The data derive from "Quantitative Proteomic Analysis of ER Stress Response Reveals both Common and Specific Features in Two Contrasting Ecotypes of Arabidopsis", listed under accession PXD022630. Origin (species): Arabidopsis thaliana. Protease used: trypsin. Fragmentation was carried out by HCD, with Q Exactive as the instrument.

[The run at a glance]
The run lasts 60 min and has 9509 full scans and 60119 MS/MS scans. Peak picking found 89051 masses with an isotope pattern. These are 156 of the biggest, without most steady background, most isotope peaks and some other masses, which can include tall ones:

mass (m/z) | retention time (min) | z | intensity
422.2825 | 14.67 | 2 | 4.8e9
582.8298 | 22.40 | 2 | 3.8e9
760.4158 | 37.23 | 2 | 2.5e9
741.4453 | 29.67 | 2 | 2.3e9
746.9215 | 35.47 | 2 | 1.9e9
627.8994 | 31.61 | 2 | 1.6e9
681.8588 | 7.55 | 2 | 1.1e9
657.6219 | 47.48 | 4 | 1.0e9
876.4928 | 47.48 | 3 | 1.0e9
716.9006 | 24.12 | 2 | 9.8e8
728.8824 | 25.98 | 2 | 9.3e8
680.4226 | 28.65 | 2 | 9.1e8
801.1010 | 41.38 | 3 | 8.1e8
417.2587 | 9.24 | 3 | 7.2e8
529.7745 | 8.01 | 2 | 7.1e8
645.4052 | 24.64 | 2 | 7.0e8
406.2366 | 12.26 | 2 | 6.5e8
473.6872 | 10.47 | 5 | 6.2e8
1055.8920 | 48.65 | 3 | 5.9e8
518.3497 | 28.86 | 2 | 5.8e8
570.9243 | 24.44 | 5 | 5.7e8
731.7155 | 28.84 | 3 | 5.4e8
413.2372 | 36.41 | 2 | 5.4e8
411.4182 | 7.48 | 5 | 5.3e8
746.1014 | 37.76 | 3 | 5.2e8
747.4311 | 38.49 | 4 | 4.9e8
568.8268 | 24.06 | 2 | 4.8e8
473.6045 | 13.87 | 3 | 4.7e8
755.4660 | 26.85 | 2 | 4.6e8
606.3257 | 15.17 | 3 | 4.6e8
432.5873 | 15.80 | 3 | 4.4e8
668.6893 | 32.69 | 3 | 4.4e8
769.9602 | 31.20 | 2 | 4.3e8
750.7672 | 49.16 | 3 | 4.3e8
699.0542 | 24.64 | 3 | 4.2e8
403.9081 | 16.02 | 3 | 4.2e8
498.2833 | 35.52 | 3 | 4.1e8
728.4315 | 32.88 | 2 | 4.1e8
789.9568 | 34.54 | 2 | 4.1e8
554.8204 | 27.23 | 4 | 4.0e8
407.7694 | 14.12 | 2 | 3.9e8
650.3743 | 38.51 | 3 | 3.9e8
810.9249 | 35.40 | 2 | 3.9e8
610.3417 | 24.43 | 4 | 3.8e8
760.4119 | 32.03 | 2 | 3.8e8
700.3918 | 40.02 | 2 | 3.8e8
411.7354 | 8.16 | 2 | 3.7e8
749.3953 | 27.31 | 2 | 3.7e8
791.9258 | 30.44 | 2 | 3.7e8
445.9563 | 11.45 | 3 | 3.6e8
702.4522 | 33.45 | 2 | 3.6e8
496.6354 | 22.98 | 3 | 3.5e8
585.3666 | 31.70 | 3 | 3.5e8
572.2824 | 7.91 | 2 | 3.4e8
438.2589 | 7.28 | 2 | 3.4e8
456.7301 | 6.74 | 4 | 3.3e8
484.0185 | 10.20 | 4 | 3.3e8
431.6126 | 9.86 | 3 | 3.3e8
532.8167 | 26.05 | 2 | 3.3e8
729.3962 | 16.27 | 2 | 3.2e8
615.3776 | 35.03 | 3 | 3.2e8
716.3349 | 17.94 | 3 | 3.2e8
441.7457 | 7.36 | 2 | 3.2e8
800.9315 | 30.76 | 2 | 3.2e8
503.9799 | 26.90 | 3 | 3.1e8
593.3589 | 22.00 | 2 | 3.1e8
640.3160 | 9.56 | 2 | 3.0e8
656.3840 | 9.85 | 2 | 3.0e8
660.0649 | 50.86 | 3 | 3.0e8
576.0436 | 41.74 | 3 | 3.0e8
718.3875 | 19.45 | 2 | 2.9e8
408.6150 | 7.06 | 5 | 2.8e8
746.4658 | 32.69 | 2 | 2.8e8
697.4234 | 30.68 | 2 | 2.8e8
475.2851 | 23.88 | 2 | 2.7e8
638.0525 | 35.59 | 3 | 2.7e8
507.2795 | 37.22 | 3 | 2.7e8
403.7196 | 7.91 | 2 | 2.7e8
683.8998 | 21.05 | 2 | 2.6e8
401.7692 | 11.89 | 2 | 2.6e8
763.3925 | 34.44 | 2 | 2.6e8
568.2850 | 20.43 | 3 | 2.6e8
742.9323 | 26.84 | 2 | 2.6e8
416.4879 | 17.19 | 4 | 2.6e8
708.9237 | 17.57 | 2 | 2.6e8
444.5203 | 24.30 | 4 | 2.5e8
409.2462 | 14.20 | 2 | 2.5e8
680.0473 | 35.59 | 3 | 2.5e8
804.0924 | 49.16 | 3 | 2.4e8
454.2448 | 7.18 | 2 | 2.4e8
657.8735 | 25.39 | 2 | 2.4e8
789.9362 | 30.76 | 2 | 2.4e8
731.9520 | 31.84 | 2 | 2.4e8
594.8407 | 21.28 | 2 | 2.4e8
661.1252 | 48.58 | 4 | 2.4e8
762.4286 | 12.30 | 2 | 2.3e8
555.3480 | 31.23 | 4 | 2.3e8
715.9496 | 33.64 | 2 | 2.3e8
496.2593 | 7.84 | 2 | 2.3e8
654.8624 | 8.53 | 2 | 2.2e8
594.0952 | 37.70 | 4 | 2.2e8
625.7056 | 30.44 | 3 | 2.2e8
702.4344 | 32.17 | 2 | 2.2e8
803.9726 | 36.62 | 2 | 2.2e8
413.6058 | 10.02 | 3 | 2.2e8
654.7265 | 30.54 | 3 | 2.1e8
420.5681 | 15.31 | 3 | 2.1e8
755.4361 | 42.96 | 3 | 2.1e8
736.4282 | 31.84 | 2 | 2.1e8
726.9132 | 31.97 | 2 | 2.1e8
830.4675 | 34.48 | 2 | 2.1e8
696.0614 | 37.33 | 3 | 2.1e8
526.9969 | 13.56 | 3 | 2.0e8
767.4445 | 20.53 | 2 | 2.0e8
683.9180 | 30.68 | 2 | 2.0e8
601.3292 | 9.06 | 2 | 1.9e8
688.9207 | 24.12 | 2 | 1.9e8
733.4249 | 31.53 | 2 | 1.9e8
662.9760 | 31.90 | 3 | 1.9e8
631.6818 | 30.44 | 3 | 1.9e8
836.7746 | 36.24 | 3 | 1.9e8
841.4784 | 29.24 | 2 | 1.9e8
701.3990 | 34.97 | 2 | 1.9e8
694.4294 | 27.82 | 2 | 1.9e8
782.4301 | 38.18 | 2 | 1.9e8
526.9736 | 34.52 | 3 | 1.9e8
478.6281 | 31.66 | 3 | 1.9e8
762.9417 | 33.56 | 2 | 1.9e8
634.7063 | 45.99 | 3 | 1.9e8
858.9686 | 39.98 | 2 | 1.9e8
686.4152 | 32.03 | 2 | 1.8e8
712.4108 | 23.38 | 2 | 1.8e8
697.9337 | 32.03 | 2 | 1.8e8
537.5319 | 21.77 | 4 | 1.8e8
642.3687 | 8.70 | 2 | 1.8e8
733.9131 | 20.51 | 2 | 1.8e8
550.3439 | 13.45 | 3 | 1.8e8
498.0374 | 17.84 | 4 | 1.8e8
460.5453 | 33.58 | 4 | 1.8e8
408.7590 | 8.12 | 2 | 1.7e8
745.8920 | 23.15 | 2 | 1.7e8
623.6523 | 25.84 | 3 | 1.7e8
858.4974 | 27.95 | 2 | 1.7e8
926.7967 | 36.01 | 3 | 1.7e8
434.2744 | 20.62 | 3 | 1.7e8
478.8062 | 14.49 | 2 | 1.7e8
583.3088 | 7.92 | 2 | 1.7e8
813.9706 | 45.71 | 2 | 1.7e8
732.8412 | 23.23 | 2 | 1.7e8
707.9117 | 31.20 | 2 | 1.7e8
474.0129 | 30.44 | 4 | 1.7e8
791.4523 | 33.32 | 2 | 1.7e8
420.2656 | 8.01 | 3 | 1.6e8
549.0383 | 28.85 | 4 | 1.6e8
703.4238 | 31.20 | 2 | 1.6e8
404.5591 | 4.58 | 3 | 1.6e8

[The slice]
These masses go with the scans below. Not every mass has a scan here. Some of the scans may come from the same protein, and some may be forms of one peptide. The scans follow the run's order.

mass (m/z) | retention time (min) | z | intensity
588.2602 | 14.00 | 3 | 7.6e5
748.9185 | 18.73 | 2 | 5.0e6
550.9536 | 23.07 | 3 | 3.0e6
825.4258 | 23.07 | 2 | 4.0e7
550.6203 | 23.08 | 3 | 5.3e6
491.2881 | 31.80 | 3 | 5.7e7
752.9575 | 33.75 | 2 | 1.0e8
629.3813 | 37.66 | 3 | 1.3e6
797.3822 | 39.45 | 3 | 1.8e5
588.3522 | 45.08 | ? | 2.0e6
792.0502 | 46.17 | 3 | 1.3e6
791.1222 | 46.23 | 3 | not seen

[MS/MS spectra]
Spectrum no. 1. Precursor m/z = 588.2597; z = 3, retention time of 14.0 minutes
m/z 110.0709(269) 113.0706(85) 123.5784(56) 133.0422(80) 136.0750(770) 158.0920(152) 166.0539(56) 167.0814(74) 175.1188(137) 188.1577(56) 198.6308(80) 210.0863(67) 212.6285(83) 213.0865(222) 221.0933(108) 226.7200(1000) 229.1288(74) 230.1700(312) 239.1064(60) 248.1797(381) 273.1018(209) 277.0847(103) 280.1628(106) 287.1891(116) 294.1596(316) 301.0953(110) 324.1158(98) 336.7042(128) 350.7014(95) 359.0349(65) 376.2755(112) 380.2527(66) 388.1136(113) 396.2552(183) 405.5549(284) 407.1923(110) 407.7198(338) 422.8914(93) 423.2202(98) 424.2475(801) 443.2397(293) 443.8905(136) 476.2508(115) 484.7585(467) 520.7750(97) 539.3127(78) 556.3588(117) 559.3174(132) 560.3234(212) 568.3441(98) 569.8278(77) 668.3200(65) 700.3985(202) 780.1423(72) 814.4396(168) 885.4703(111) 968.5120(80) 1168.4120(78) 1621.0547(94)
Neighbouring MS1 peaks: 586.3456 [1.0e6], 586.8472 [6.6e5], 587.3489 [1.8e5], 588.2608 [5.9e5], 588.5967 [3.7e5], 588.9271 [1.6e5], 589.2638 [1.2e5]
Interpretation: unassigned

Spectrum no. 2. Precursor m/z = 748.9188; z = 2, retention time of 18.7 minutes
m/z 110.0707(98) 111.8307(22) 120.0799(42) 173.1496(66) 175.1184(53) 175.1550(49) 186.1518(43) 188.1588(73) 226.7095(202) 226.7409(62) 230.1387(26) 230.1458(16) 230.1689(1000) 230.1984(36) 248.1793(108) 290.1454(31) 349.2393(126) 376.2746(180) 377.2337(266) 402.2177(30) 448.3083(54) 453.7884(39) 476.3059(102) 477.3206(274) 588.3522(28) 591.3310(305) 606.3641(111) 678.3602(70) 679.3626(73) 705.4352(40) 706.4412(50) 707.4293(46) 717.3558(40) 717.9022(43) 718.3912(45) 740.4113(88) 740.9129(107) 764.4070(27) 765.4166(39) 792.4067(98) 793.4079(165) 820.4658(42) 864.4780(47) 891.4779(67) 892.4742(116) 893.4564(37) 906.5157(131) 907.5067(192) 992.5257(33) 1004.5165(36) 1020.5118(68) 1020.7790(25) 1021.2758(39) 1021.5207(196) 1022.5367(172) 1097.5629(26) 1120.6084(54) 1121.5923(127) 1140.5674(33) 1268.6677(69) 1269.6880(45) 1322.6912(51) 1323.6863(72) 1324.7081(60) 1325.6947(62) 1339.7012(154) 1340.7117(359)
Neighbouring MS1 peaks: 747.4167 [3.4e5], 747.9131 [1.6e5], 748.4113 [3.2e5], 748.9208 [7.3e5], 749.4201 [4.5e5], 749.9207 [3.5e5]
Interpretation: [TMT6plex]-FVDSNVETK[TMT6plex] (99%)
Fragment assignments: {"230.1689": "whole tag", "591.3310": "b3", "477.3206": "y2", "377.2337": "b1", "1021.5207": "y7", "376.2746": "y1", "1022.5367": "y7 isotope", "906.5157": "y6", "1121.5923": "b8", "349.2393": "a1", "606.3641": "y3", "740.9129": "precursor-NH3++ isotope", "476.3059": "b2", "792.4067": "b5", "740.4113": "precursor-NH3++", "678.3602": "b4", "1020.5118": "b7", "891.4779": "b6", "1120.6084": "y8", "448.3083": "a2", "120.0799": "imm. F", "705.4352": "y4", "1004.5165": "y7-NH3", "992.5257": "a7", "588.3522": "y3-H2O", "764.4070": "a5"}

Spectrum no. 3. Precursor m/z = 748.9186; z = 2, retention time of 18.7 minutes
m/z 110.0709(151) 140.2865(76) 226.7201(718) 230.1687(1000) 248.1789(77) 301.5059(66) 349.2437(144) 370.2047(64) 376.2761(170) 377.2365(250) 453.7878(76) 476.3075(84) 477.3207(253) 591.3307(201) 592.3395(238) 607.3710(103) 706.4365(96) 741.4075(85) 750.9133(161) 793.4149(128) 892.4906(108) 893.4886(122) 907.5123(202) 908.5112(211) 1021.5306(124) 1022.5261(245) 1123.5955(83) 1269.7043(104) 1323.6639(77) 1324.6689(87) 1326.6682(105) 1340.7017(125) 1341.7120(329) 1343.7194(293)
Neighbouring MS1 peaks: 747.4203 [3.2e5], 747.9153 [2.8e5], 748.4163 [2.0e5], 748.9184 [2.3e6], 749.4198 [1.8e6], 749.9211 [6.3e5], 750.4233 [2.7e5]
The same precursor as scan 2 and at about the same time. Shared peaks include scan 2's b1, b2, b3, y1, y2 and y7.
Interpretation: [TMT6plex]-FVDSNVETK[TMT6plex] (99%)
Fragment assignments: {"230.1687": "whole tag", "477.3207": "y2", "377.2365": "b1", "591.3307": "b3", "376.2761": "y1", "349.2437": "a1", "1021.5306": "y7", "476.3075": "b2"}

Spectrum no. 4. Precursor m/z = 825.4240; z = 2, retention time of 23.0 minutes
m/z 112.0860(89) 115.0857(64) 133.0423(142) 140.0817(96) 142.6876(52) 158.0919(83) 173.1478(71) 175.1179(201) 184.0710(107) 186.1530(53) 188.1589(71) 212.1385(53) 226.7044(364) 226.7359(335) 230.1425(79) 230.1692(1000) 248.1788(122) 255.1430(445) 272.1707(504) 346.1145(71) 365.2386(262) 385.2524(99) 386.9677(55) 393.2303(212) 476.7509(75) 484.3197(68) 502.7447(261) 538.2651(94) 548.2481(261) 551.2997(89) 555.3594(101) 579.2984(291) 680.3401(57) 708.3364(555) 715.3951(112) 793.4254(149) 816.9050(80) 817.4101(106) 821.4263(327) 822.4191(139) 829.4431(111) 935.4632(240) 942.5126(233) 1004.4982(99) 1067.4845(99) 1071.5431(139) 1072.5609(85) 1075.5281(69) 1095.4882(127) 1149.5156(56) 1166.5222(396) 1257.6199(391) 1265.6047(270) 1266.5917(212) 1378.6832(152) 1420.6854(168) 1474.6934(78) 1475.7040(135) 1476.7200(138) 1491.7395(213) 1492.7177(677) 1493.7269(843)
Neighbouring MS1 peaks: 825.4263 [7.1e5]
Interpretation: [TMT6plex]-YGEEINC[Carbamidomethyl]AVIPR (99%)
Fragment assignments: {"230.1692": "whole tag", "708.3364": "b4", "272.1707": "y2", "255.1430": "y2-NH3", "1166.5222": "b8", "1257.6199": "y11", "821.4263": "b5", "579.2984": "b3", "1265.6047": "b9", "365.2386": "a1", "935.4632": "b6", "942.5126": "y8", "393.2303": "b1", "1266.5917": "b9 isotope", "175.1179": "y1", "1378.6832": "b10", "793.4254": "a5", "133.0423": "imm. C(cam)", "822.4191": "b5 isotope", "1071.5431": "y9", "1476.7200": "b11 isotope", "1475.7040": "b11", "1095.4882": "b7", "715.3951": "y6", "829.4431": "y7", "817.4101": "precursor-NH3++ isotope", "555.3594": "y5", "1067.4845": "a7", "385.2524": "y3", "112.0860": "imm. R-NH3", "551.2997": "a3", "1072.5609": "y9 isotope", "158.0919": "y1-NH3", "816.9050": "precursor-NH3++", "346.1145": "internal NC[Carbamidomethyl]A", "484.3197": "y4", "680.3401": "a4", "1149.5156": "b8-NH3"}

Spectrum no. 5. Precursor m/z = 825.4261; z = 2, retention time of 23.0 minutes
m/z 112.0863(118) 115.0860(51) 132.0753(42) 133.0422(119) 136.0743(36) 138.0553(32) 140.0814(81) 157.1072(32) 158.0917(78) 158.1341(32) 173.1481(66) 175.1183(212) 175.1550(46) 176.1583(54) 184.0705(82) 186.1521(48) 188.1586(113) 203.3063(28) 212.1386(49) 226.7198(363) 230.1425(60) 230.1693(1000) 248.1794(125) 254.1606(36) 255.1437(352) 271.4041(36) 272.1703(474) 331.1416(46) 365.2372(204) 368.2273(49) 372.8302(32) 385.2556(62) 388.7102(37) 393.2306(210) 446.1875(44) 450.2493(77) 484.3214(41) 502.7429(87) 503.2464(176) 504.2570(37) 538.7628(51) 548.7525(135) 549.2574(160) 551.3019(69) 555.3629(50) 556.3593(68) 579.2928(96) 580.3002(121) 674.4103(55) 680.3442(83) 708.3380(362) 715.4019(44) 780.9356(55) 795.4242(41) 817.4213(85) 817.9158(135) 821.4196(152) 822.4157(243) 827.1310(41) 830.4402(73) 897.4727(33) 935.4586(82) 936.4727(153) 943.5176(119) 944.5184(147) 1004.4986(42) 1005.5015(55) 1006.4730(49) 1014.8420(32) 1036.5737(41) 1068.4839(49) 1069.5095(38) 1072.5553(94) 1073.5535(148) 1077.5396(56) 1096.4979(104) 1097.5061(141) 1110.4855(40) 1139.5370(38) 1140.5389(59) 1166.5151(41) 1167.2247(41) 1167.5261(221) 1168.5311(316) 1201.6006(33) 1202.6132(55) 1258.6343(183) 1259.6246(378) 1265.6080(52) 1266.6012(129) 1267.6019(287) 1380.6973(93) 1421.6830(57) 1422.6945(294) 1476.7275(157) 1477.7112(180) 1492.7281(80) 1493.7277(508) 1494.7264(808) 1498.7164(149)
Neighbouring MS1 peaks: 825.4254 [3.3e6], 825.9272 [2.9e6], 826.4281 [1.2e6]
The same precursor as scan 4 and at about the same time. The peaks in common include scan 4's b8, b9, y1, y2, y3, y4, y5 and y6.
Interpretation: [TMT6plex]-YGEEINC[Carbamidomethyl]AVIPR (99%)
Fragment assignments: {"230.1693": "whole tag", "272.1703": "y2", "708.3380": "b4", "255.1437": "y2-NH3", "175.1183": "y1", "393.2306": "b1", "365.2372": "a1", "821.4196": "b5", "133.0422": "imm. C(cam)", "112.0863": "imm. R-NH3", "579.2928": "b3", "680.3442": "a4", "935.4586": "b6", "158.0917": "y1-NH3", "450.2493": "b2", "551.3019": "a3", "385.2556": "y3", "1265.6080": "b9", "555.3629": "y5", "368.2273": "y3-NH3", "331.1416": "internal C[Carbamidomethyl]AV", "715.4019": "y6", "484.3214": "y4", "1166.5151": "b8", "136.0743": "imm. Y", "254.1606": "y2-H2O", "157.1072": "y1-H2O"}

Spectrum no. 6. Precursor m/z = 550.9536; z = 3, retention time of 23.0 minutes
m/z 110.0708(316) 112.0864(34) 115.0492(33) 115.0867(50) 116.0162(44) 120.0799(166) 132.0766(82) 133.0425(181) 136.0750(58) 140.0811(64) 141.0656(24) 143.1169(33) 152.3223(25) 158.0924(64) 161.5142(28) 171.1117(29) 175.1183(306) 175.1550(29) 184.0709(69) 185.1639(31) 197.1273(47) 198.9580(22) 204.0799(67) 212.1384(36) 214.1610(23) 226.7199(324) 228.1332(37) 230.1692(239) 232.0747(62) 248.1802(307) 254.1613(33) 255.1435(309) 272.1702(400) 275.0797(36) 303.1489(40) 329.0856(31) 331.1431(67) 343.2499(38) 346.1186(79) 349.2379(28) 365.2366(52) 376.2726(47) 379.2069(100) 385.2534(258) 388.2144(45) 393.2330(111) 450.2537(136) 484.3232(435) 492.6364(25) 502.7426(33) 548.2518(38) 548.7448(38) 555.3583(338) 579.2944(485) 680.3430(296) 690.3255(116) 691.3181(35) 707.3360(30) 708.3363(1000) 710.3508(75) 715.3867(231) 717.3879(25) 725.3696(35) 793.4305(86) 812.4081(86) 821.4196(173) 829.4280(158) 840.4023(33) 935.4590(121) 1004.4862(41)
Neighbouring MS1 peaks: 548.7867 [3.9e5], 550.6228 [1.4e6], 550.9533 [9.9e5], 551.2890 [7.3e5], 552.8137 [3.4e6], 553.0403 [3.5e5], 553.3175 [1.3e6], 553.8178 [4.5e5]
Interpretation: [TMT6plex]-YGEEINC[Carbamidomethyl]AVIPR selected as M+1 (99%)
Fragment assignments: {"708.3363": "b4", "579.2944": "b3", "484.3232": "y4", "272.1702": "y2", "555.3583": "y5", "255.1435": "y2-NH3", "175.1183": "y1", "680.3430": "a4", "385.2534": "y3", "230.1692": "whole tag", "715.3867": "y6", "133.0425": "imm. C(cam)", "821.4196": "b5", "829.4280": "y7", "450.2537": "b2", "935.4590": "b6", "690.3255": "b4-H2O", "393.2330": "b1", "793.4305": "a5", "812.4081": "y7-NH3", "346.1186": "internal NC[Carbamidomethyl]A", "204.0799": "internal C[Carbamidomethyl]A-CO", "331.1431": "internal C[Carbamidomethyl]AV", "158.0924": "y1-NH3", "232.0747": "internal C[Carbamidomethyl]A", "136.0750": "imm. Y", "365.2366": "a1", "228.1332": "internal IN", "275.0797": "internal NC[Carbamidomethyl]", "691.3181": "b4-H2O isotope", "112.0864": "imm. R-NH3", "143.1169": "internal AV-CO", "254.1613": "y2-H2O", "171.1117": "internal AV"}

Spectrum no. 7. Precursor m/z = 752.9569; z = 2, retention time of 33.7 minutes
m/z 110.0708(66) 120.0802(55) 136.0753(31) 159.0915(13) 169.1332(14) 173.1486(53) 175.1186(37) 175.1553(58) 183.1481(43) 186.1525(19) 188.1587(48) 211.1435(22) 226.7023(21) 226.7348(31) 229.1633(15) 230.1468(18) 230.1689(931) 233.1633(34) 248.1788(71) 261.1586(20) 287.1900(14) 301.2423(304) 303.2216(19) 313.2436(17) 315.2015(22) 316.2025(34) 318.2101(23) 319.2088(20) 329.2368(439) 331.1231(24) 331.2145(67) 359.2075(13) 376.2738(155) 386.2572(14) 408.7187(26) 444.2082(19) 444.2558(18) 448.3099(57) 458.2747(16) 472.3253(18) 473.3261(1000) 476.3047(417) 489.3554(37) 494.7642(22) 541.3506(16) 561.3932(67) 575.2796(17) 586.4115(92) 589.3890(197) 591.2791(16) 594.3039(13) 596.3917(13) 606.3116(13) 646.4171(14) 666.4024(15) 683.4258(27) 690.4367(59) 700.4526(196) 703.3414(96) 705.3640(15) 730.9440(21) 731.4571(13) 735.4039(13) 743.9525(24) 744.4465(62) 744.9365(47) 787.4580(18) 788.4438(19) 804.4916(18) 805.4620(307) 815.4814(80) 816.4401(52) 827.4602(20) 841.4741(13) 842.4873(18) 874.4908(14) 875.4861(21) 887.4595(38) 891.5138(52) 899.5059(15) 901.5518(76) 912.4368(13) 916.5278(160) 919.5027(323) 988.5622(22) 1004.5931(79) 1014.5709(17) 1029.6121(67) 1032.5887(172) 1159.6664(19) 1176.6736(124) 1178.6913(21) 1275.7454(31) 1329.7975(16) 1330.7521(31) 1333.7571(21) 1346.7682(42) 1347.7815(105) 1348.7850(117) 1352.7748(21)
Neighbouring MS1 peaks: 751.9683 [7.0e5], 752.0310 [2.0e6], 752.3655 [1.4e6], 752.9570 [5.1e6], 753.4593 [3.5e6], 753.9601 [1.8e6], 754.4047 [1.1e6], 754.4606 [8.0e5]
Interpretation: [TMT6plex]-VFITDNLPK[TMT6plex] (99%)
Fragment assignments: {"473.3261": "y2", "230.1689": "whole tag", "329.2368": "b1", "476.3047": "b2", "919.5027": "b6", "805.4620": "b5", "301.2423": "a1", "589.3890": "b3", "700.4526": "y4", "1032.5887": "b7", "916.5278": "y6", "376.2738": "y1", "1176.6736": "y8", "586.4115": "y3", "815.4814": "y5", "1004.5931": "a7", "1029.6121": "y7", "561.3932": "a3", "744.4465": "precursor-NH3++", "690.4367": "b4", "448.3099": "a2", "120.0802": "imm. F", "891.5138": "a6", "744.9365": "precursor-NH3++ isotope", "183.1481": "internal LP-CO", "233.1633": "internal FI-CO", "683.4258": "y4-NH3", "743.9525": "precursor-H2O++", "331.1231": "internal TDN", "211.1435": "internal LP", "261.1586": "internal FI", "444.2082": "internal ITDN", "787.4580": "b5-H2O", "1014.5709": "b7-H2O", "899.5059": "y6-NH3"}

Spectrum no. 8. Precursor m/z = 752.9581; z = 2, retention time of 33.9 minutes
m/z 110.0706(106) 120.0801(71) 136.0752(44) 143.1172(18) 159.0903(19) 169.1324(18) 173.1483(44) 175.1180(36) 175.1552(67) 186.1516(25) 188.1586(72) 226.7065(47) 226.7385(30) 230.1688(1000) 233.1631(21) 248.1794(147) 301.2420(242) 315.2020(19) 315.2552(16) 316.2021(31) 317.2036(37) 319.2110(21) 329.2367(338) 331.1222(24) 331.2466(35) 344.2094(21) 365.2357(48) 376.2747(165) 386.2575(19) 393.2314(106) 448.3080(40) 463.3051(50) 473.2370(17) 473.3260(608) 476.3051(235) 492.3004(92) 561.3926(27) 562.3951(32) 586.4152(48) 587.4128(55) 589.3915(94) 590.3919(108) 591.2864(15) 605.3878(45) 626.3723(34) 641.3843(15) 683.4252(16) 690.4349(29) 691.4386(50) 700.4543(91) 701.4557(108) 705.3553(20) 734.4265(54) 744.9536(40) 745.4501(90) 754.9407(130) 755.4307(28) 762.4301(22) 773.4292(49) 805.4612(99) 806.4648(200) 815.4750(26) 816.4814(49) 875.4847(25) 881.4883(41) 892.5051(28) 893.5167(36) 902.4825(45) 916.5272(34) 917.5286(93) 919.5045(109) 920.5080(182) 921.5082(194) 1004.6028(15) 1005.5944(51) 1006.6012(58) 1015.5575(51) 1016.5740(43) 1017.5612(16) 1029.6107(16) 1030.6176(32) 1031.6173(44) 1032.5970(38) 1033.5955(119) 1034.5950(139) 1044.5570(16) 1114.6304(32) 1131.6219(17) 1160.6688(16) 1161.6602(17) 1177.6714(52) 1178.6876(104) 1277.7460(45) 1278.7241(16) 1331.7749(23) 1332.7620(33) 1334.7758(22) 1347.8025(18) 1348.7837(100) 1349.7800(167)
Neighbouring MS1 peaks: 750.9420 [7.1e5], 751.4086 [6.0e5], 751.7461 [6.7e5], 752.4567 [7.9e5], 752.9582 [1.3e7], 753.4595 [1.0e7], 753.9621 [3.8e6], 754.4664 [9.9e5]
The same precursor as scan 7 and at about the same time. The peaks in common include that scan's b7, y1, y2, y3, y4, y5, y6 and y7.
Interpretation: [TMT6plex]-VFITDNLPK[TMT6plex] (99%)
Fragment assignments: {"230.1688": "whole tag", "473.3260": "y2", "329.2367": "b1", "301.2420": "a1", "476.3051": "b2", "376.2747": "y1", "919.5045": "b6", "805.4612": "b5", "589.3915": "b3", "700.4543": "y4", "120.0801": "imm. F", "1015.5575": "b7-NH3", "586.4152": "y3", "902.4825": "b6-NH3", "1016.5740": "b7-NH3 isotope", "448.3080": "a2", "1032.5970": "b7", "916.5272": "y6", "690.4349": "b4", "561.3926": "a3", "815.4750": "y5", "331.1222": "internal TDN", "1017.5612": "b7-NH3 2nd isotope", "1029.6107": "y7", "683.4252": "y4-NH3", "1004.6028": "a7"}

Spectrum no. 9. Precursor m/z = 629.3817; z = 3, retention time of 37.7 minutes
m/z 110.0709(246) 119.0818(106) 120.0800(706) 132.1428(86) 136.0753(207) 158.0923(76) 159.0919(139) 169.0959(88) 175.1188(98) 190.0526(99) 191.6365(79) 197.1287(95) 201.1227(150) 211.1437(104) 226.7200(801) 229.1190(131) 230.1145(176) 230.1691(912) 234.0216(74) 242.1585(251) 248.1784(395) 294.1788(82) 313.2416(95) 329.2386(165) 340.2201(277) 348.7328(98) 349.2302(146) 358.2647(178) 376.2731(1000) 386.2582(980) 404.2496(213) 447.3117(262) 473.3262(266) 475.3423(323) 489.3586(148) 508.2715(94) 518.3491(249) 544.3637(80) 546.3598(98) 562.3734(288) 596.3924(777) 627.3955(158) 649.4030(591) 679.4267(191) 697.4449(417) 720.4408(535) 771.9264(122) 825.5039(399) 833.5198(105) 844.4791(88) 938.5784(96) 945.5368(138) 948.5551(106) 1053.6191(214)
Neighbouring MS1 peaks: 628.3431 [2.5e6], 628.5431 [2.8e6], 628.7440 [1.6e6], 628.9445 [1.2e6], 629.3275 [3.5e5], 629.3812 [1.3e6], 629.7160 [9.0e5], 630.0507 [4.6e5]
Interpretation: [TMT6plex]-GVPLTQLN[Deamidated]LASSVK[TMT6plex] (90%)
Fragment assignments: {"376.2731": "y1", "386.2582": "b2", "230.1691": "whole tag", "596.3924": "b4", "649.4030": "y4", "720.4408": "y5", "697.4449": "b5", "825.5039": "b6", "475.3423": "y2", "562.3734": "y3", "1053.6191": "b8", "679.4267": "b5-H2O", "358.2647": "a2", "230.1145": "internal TQ", "201.1227": "internal LN[Deamidated]-CO", "229.1190": "internal LN[Deamidated]", "948.5551": "y7", "833.5198": "y6", "211.1437": "internal PL", "938.5784": "b7", "197.1287": "internal VP", "544.3637": "y3-H2O"}

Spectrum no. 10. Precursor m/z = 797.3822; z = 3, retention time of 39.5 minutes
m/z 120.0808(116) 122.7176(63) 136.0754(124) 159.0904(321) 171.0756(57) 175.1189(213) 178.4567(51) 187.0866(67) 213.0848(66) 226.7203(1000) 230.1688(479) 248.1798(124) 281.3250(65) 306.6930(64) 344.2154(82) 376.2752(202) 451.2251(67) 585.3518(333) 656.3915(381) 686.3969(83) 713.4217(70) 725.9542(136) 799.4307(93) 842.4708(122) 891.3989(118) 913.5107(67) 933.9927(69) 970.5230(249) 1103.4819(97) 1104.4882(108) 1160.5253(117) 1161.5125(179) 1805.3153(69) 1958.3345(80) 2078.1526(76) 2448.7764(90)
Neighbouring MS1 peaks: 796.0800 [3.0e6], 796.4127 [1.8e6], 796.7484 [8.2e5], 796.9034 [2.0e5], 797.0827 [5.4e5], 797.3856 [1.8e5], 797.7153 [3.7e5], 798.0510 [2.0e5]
Interpretation: [TMT6plex]-NLQAWAGLM[Oxidation]GPDYNYFER (99%)
Fragment assignments: {"230.1688": "whole tag", "656.3915": "b4", "585.3518": "b3", "159.0904": "imm. W", "970.5230": "b7", "175.1189": "y1", "136.0754": "imm. Y", "842.4708": "b5", "891.3989": "y6", "120.0808": "imm. F", "1104.4882": "y8 isotope", "1103.4819": "y8", "344.2154": "b1", "913.5107": "b6", "451.2251": "y3", "213.0848": "internal PD"}

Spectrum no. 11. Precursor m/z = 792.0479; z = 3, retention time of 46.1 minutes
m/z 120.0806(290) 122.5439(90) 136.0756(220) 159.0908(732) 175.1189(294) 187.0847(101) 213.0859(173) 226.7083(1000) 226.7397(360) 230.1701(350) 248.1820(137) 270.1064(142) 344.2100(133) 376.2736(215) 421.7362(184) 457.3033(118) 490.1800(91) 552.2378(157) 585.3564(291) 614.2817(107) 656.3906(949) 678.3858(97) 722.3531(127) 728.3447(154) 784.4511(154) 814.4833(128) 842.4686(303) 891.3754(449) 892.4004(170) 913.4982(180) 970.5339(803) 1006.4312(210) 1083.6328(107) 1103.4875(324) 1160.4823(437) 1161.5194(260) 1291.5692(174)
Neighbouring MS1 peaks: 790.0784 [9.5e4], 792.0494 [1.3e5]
Relative to scan 10, this peptide measures about 16.00 Da lighter. Recurring here: scan 10's b1, b3, b4, b5, b6, b7, y1 and y8.
Interpretation: [TMT6plex]-NLQAWAGLMGPDYNYFER (99%)
Fragment assignments: {"656.3906": "b4", "970.5339": "b7", "159.0908": "imm. W", "891.3754": "y6", "1160.4823": "y9", "230.1701": "whole tag", "1103.4875": "y8", "842.4686": "b5", "175.1189": "y1", "585.3564": "b3", "120.0806": "imm. F", "136.0756": "imm. Y", "1006.4312": "y7", "913.4982": "b6", "1291.5692": "y10", "213.0859": "internal PD", "552.2378": "y8++", "728.3447": "y5", "270.1064": "internal GPD", "344.2100": "b1", "814.4833": "a5", "457.3033": "b2", "1083.6328": "b8", "614.2817": "y4"}

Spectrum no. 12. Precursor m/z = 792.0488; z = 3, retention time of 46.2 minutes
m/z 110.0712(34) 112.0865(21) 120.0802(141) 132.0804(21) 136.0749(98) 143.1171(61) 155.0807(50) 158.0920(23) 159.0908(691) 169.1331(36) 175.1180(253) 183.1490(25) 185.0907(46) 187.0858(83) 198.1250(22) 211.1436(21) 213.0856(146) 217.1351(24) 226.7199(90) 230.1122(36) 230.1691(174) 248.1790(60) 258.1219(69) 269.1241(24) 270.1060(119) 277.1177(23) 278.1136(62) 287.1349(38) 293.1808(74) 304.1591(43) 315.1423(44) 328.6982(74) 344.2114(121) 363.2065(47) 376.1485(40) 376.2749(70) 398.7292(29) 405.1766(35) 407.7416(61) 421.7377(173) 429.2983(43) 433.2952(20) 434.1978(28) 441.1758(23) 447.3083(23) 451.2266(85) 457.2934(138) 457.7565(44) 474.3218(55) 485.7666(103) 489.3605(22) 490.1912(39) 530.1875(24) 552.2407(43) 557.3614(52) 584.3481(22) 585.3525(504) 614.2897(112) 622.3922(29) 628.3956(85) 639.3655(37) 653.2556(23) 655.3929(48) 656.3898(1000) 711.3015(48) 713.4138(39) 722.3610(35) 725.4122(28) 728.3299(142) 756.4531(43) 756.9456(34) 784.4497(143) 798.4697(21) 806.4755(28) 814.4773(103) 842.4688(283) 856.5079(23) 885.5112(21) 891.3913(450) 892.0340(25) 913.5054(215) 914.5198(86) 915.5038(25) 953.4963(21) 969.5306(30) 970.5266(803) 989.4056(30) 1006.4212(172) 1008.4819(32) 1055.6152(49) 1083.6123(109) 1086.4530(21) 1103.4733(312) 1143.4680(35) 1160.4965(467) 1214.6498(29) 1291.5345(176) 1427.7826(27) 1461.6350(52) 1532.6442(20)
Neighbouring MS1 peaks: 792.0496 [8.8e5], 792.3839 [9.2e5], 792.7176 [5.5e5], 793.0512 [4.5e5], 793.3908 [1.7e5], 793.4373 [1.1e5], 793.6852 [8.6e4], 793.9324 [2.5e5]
The same precursor as scan 11 and at about the same time. Shared peaks include that scan's y1, y4, y5, y6, y7, y8, y8++ and y9.
Interpretation: [TMT6plex]-NLQAWAGLMGPDYNYFER (99%)
Fragment assignments: {"656.3898": "b4", "970.5266": "b7", "159.0908": "imm. W", "585.3525": "b3", "1160.4965": "y9", "891.3913": "y6", "1103.4733": "y8", "842.4688": "b5", "175.1180": "y1", "913.5054": "b6", "1291.5345": "y10", "230.1691": "whole tag", "1006.4212": "y7", "213.0856": "internal PD", "728.3299": "y5", "120.0802": "imm. F", "457.2934": "b2", "344.2114": "b1", "270.1060": "internal GPD", "614.2897": "y4", "1083.6123": "b8", "814.4773": "a5", "136.0749": "imm. Y", "914.5198": "b6 isotope", "628.3956": "a4", "451.2266": "y3", "258.1219": "internal AW", "278.1136": "internal YN", "557.3614": "a3", "1461.6350": "y12", "155.0807": "internal GP", "1055.6152": "a8", "711.3015": "y5-NH3", "185.0907": "internal PD-CO", "315.1423": "internal WAG", "429.2983": "a2", "552.2407": "y8++", "304.1591": "y2", "376.1485": "internal PDY", "490.1912": "internal PDYN", "287.1349": "y2-NH3", "639.3655": "b4-NH3", "1143.4680": "y9-NH3", "1214.6498": "b9", "434.1978": "y3-NH3", "653.2556": "internal PDYNY", "277.1177": "internal FE", "158.0920": "y1-NH3", "441.1758": "internal YNY", "1086.4530": "y8-NH3", "953.4963": "b7-NH3", "112.0865": "imm. R-NH3", "885.5112": "a6"}

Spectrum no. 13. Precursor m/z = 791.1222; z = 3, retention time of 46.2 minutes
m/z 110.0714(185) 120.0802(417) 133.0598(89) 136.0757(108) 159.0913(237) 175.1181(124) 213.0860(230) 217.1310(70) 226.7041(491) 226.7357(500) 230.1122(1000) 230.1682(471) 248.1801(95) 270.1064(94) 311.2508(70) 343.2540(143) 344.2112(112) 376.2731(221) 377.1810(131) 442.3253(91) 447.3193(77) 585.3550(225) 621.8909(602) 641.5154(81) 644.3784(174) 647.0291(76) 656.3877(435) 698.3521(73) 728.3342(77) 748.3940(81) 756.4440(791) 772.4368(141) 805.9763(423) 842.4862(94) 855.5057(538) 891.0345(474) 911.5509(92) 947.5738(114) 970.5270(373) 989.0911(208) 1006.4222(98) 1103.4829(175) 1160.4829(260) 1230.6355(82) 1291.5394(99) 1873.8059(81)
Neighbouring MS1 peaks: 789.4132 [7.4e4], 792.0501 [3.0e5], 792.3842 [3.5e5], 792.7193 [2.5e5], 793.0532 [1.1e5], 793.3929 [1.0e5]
Interpretation: [TMT6plex]-LVSDAGIK[TMT6plex]PGDVVALTFPN (99%)
Fragment assignments: {"230.1122": "y2", "756.4440": "b11++", "621.8909": "b8++", "855.5057": "b13++", "891.0345": "b14++", "230.1682": "whole tag", "805.9763": "b12++", "120.0802": "imm. F", "213.0860": "y2-NH3", "989.0911": "b16-H2O++", "644.3784": "b4", "343.2540": "b1", "772.4368": "b6", "377.1810": "y3", "947.5738": "b15++", "270.1064": "internal PGD", "842.4862": "y8-H2O", "442.3253": "b2", "133.0598": "y1"}

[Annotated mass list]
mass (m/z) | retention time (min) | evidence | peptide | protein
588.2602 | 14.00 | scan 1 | not assigned | -
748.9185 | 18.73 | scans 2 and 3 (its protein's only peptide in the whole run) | [TMT6plex]-FVDSNVETK[TMT6plex] | CYP71B6 (rests on one peptide)
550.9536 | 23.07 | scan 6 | [TMT6plex]-YGEEINC[Carbamidomethyl]AVIPR selected as M+1 | AAE3
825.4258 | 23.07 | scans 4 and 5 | [TMT6plex]-YGEEINC[Carbamidomethyl]AVIPR | AAE3
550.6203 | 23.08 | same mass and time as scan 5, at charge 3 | [TMT6plex]-YGEEINC[Carbamidomethyl]AVIPR | AAE3
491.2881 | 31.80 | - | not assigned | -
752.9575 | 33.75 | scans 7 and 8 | [TMT6plex]-VFITDNLPK[TMT6plex] | AAE3
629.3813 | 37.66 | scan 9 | [TMT6plex]-GVPLTQLN[Deamidated]LASSVK[TMT6plex] | AAE3
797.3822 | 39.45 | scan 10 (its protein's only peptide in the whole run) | [TMT6plex]-NLQAWAGLM[Oxidation]GPDYNYFER | PLAT1 (rests on one peptide)
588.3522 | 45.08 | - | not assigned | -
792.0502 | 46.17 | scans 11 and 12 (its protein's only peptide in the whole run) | [TMT6plex]-NLQAWAGLMGPDYNYFER | PLAT1 (rests on one peptide)
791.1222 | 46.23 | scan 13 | [TMT6plex]-LVSDAGIK[TMT6plex]PGDVVALTFPN | AAE3

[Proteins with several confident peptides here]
- Scans 4, 5, 6, 7, 8, 9 and 13: 4 peptides of Oxalate--CoA ligase (AAE3, Q9SMT7). These scans cover residues 47-65, 179-192, 449-460 and 487-495 of its 514 residues.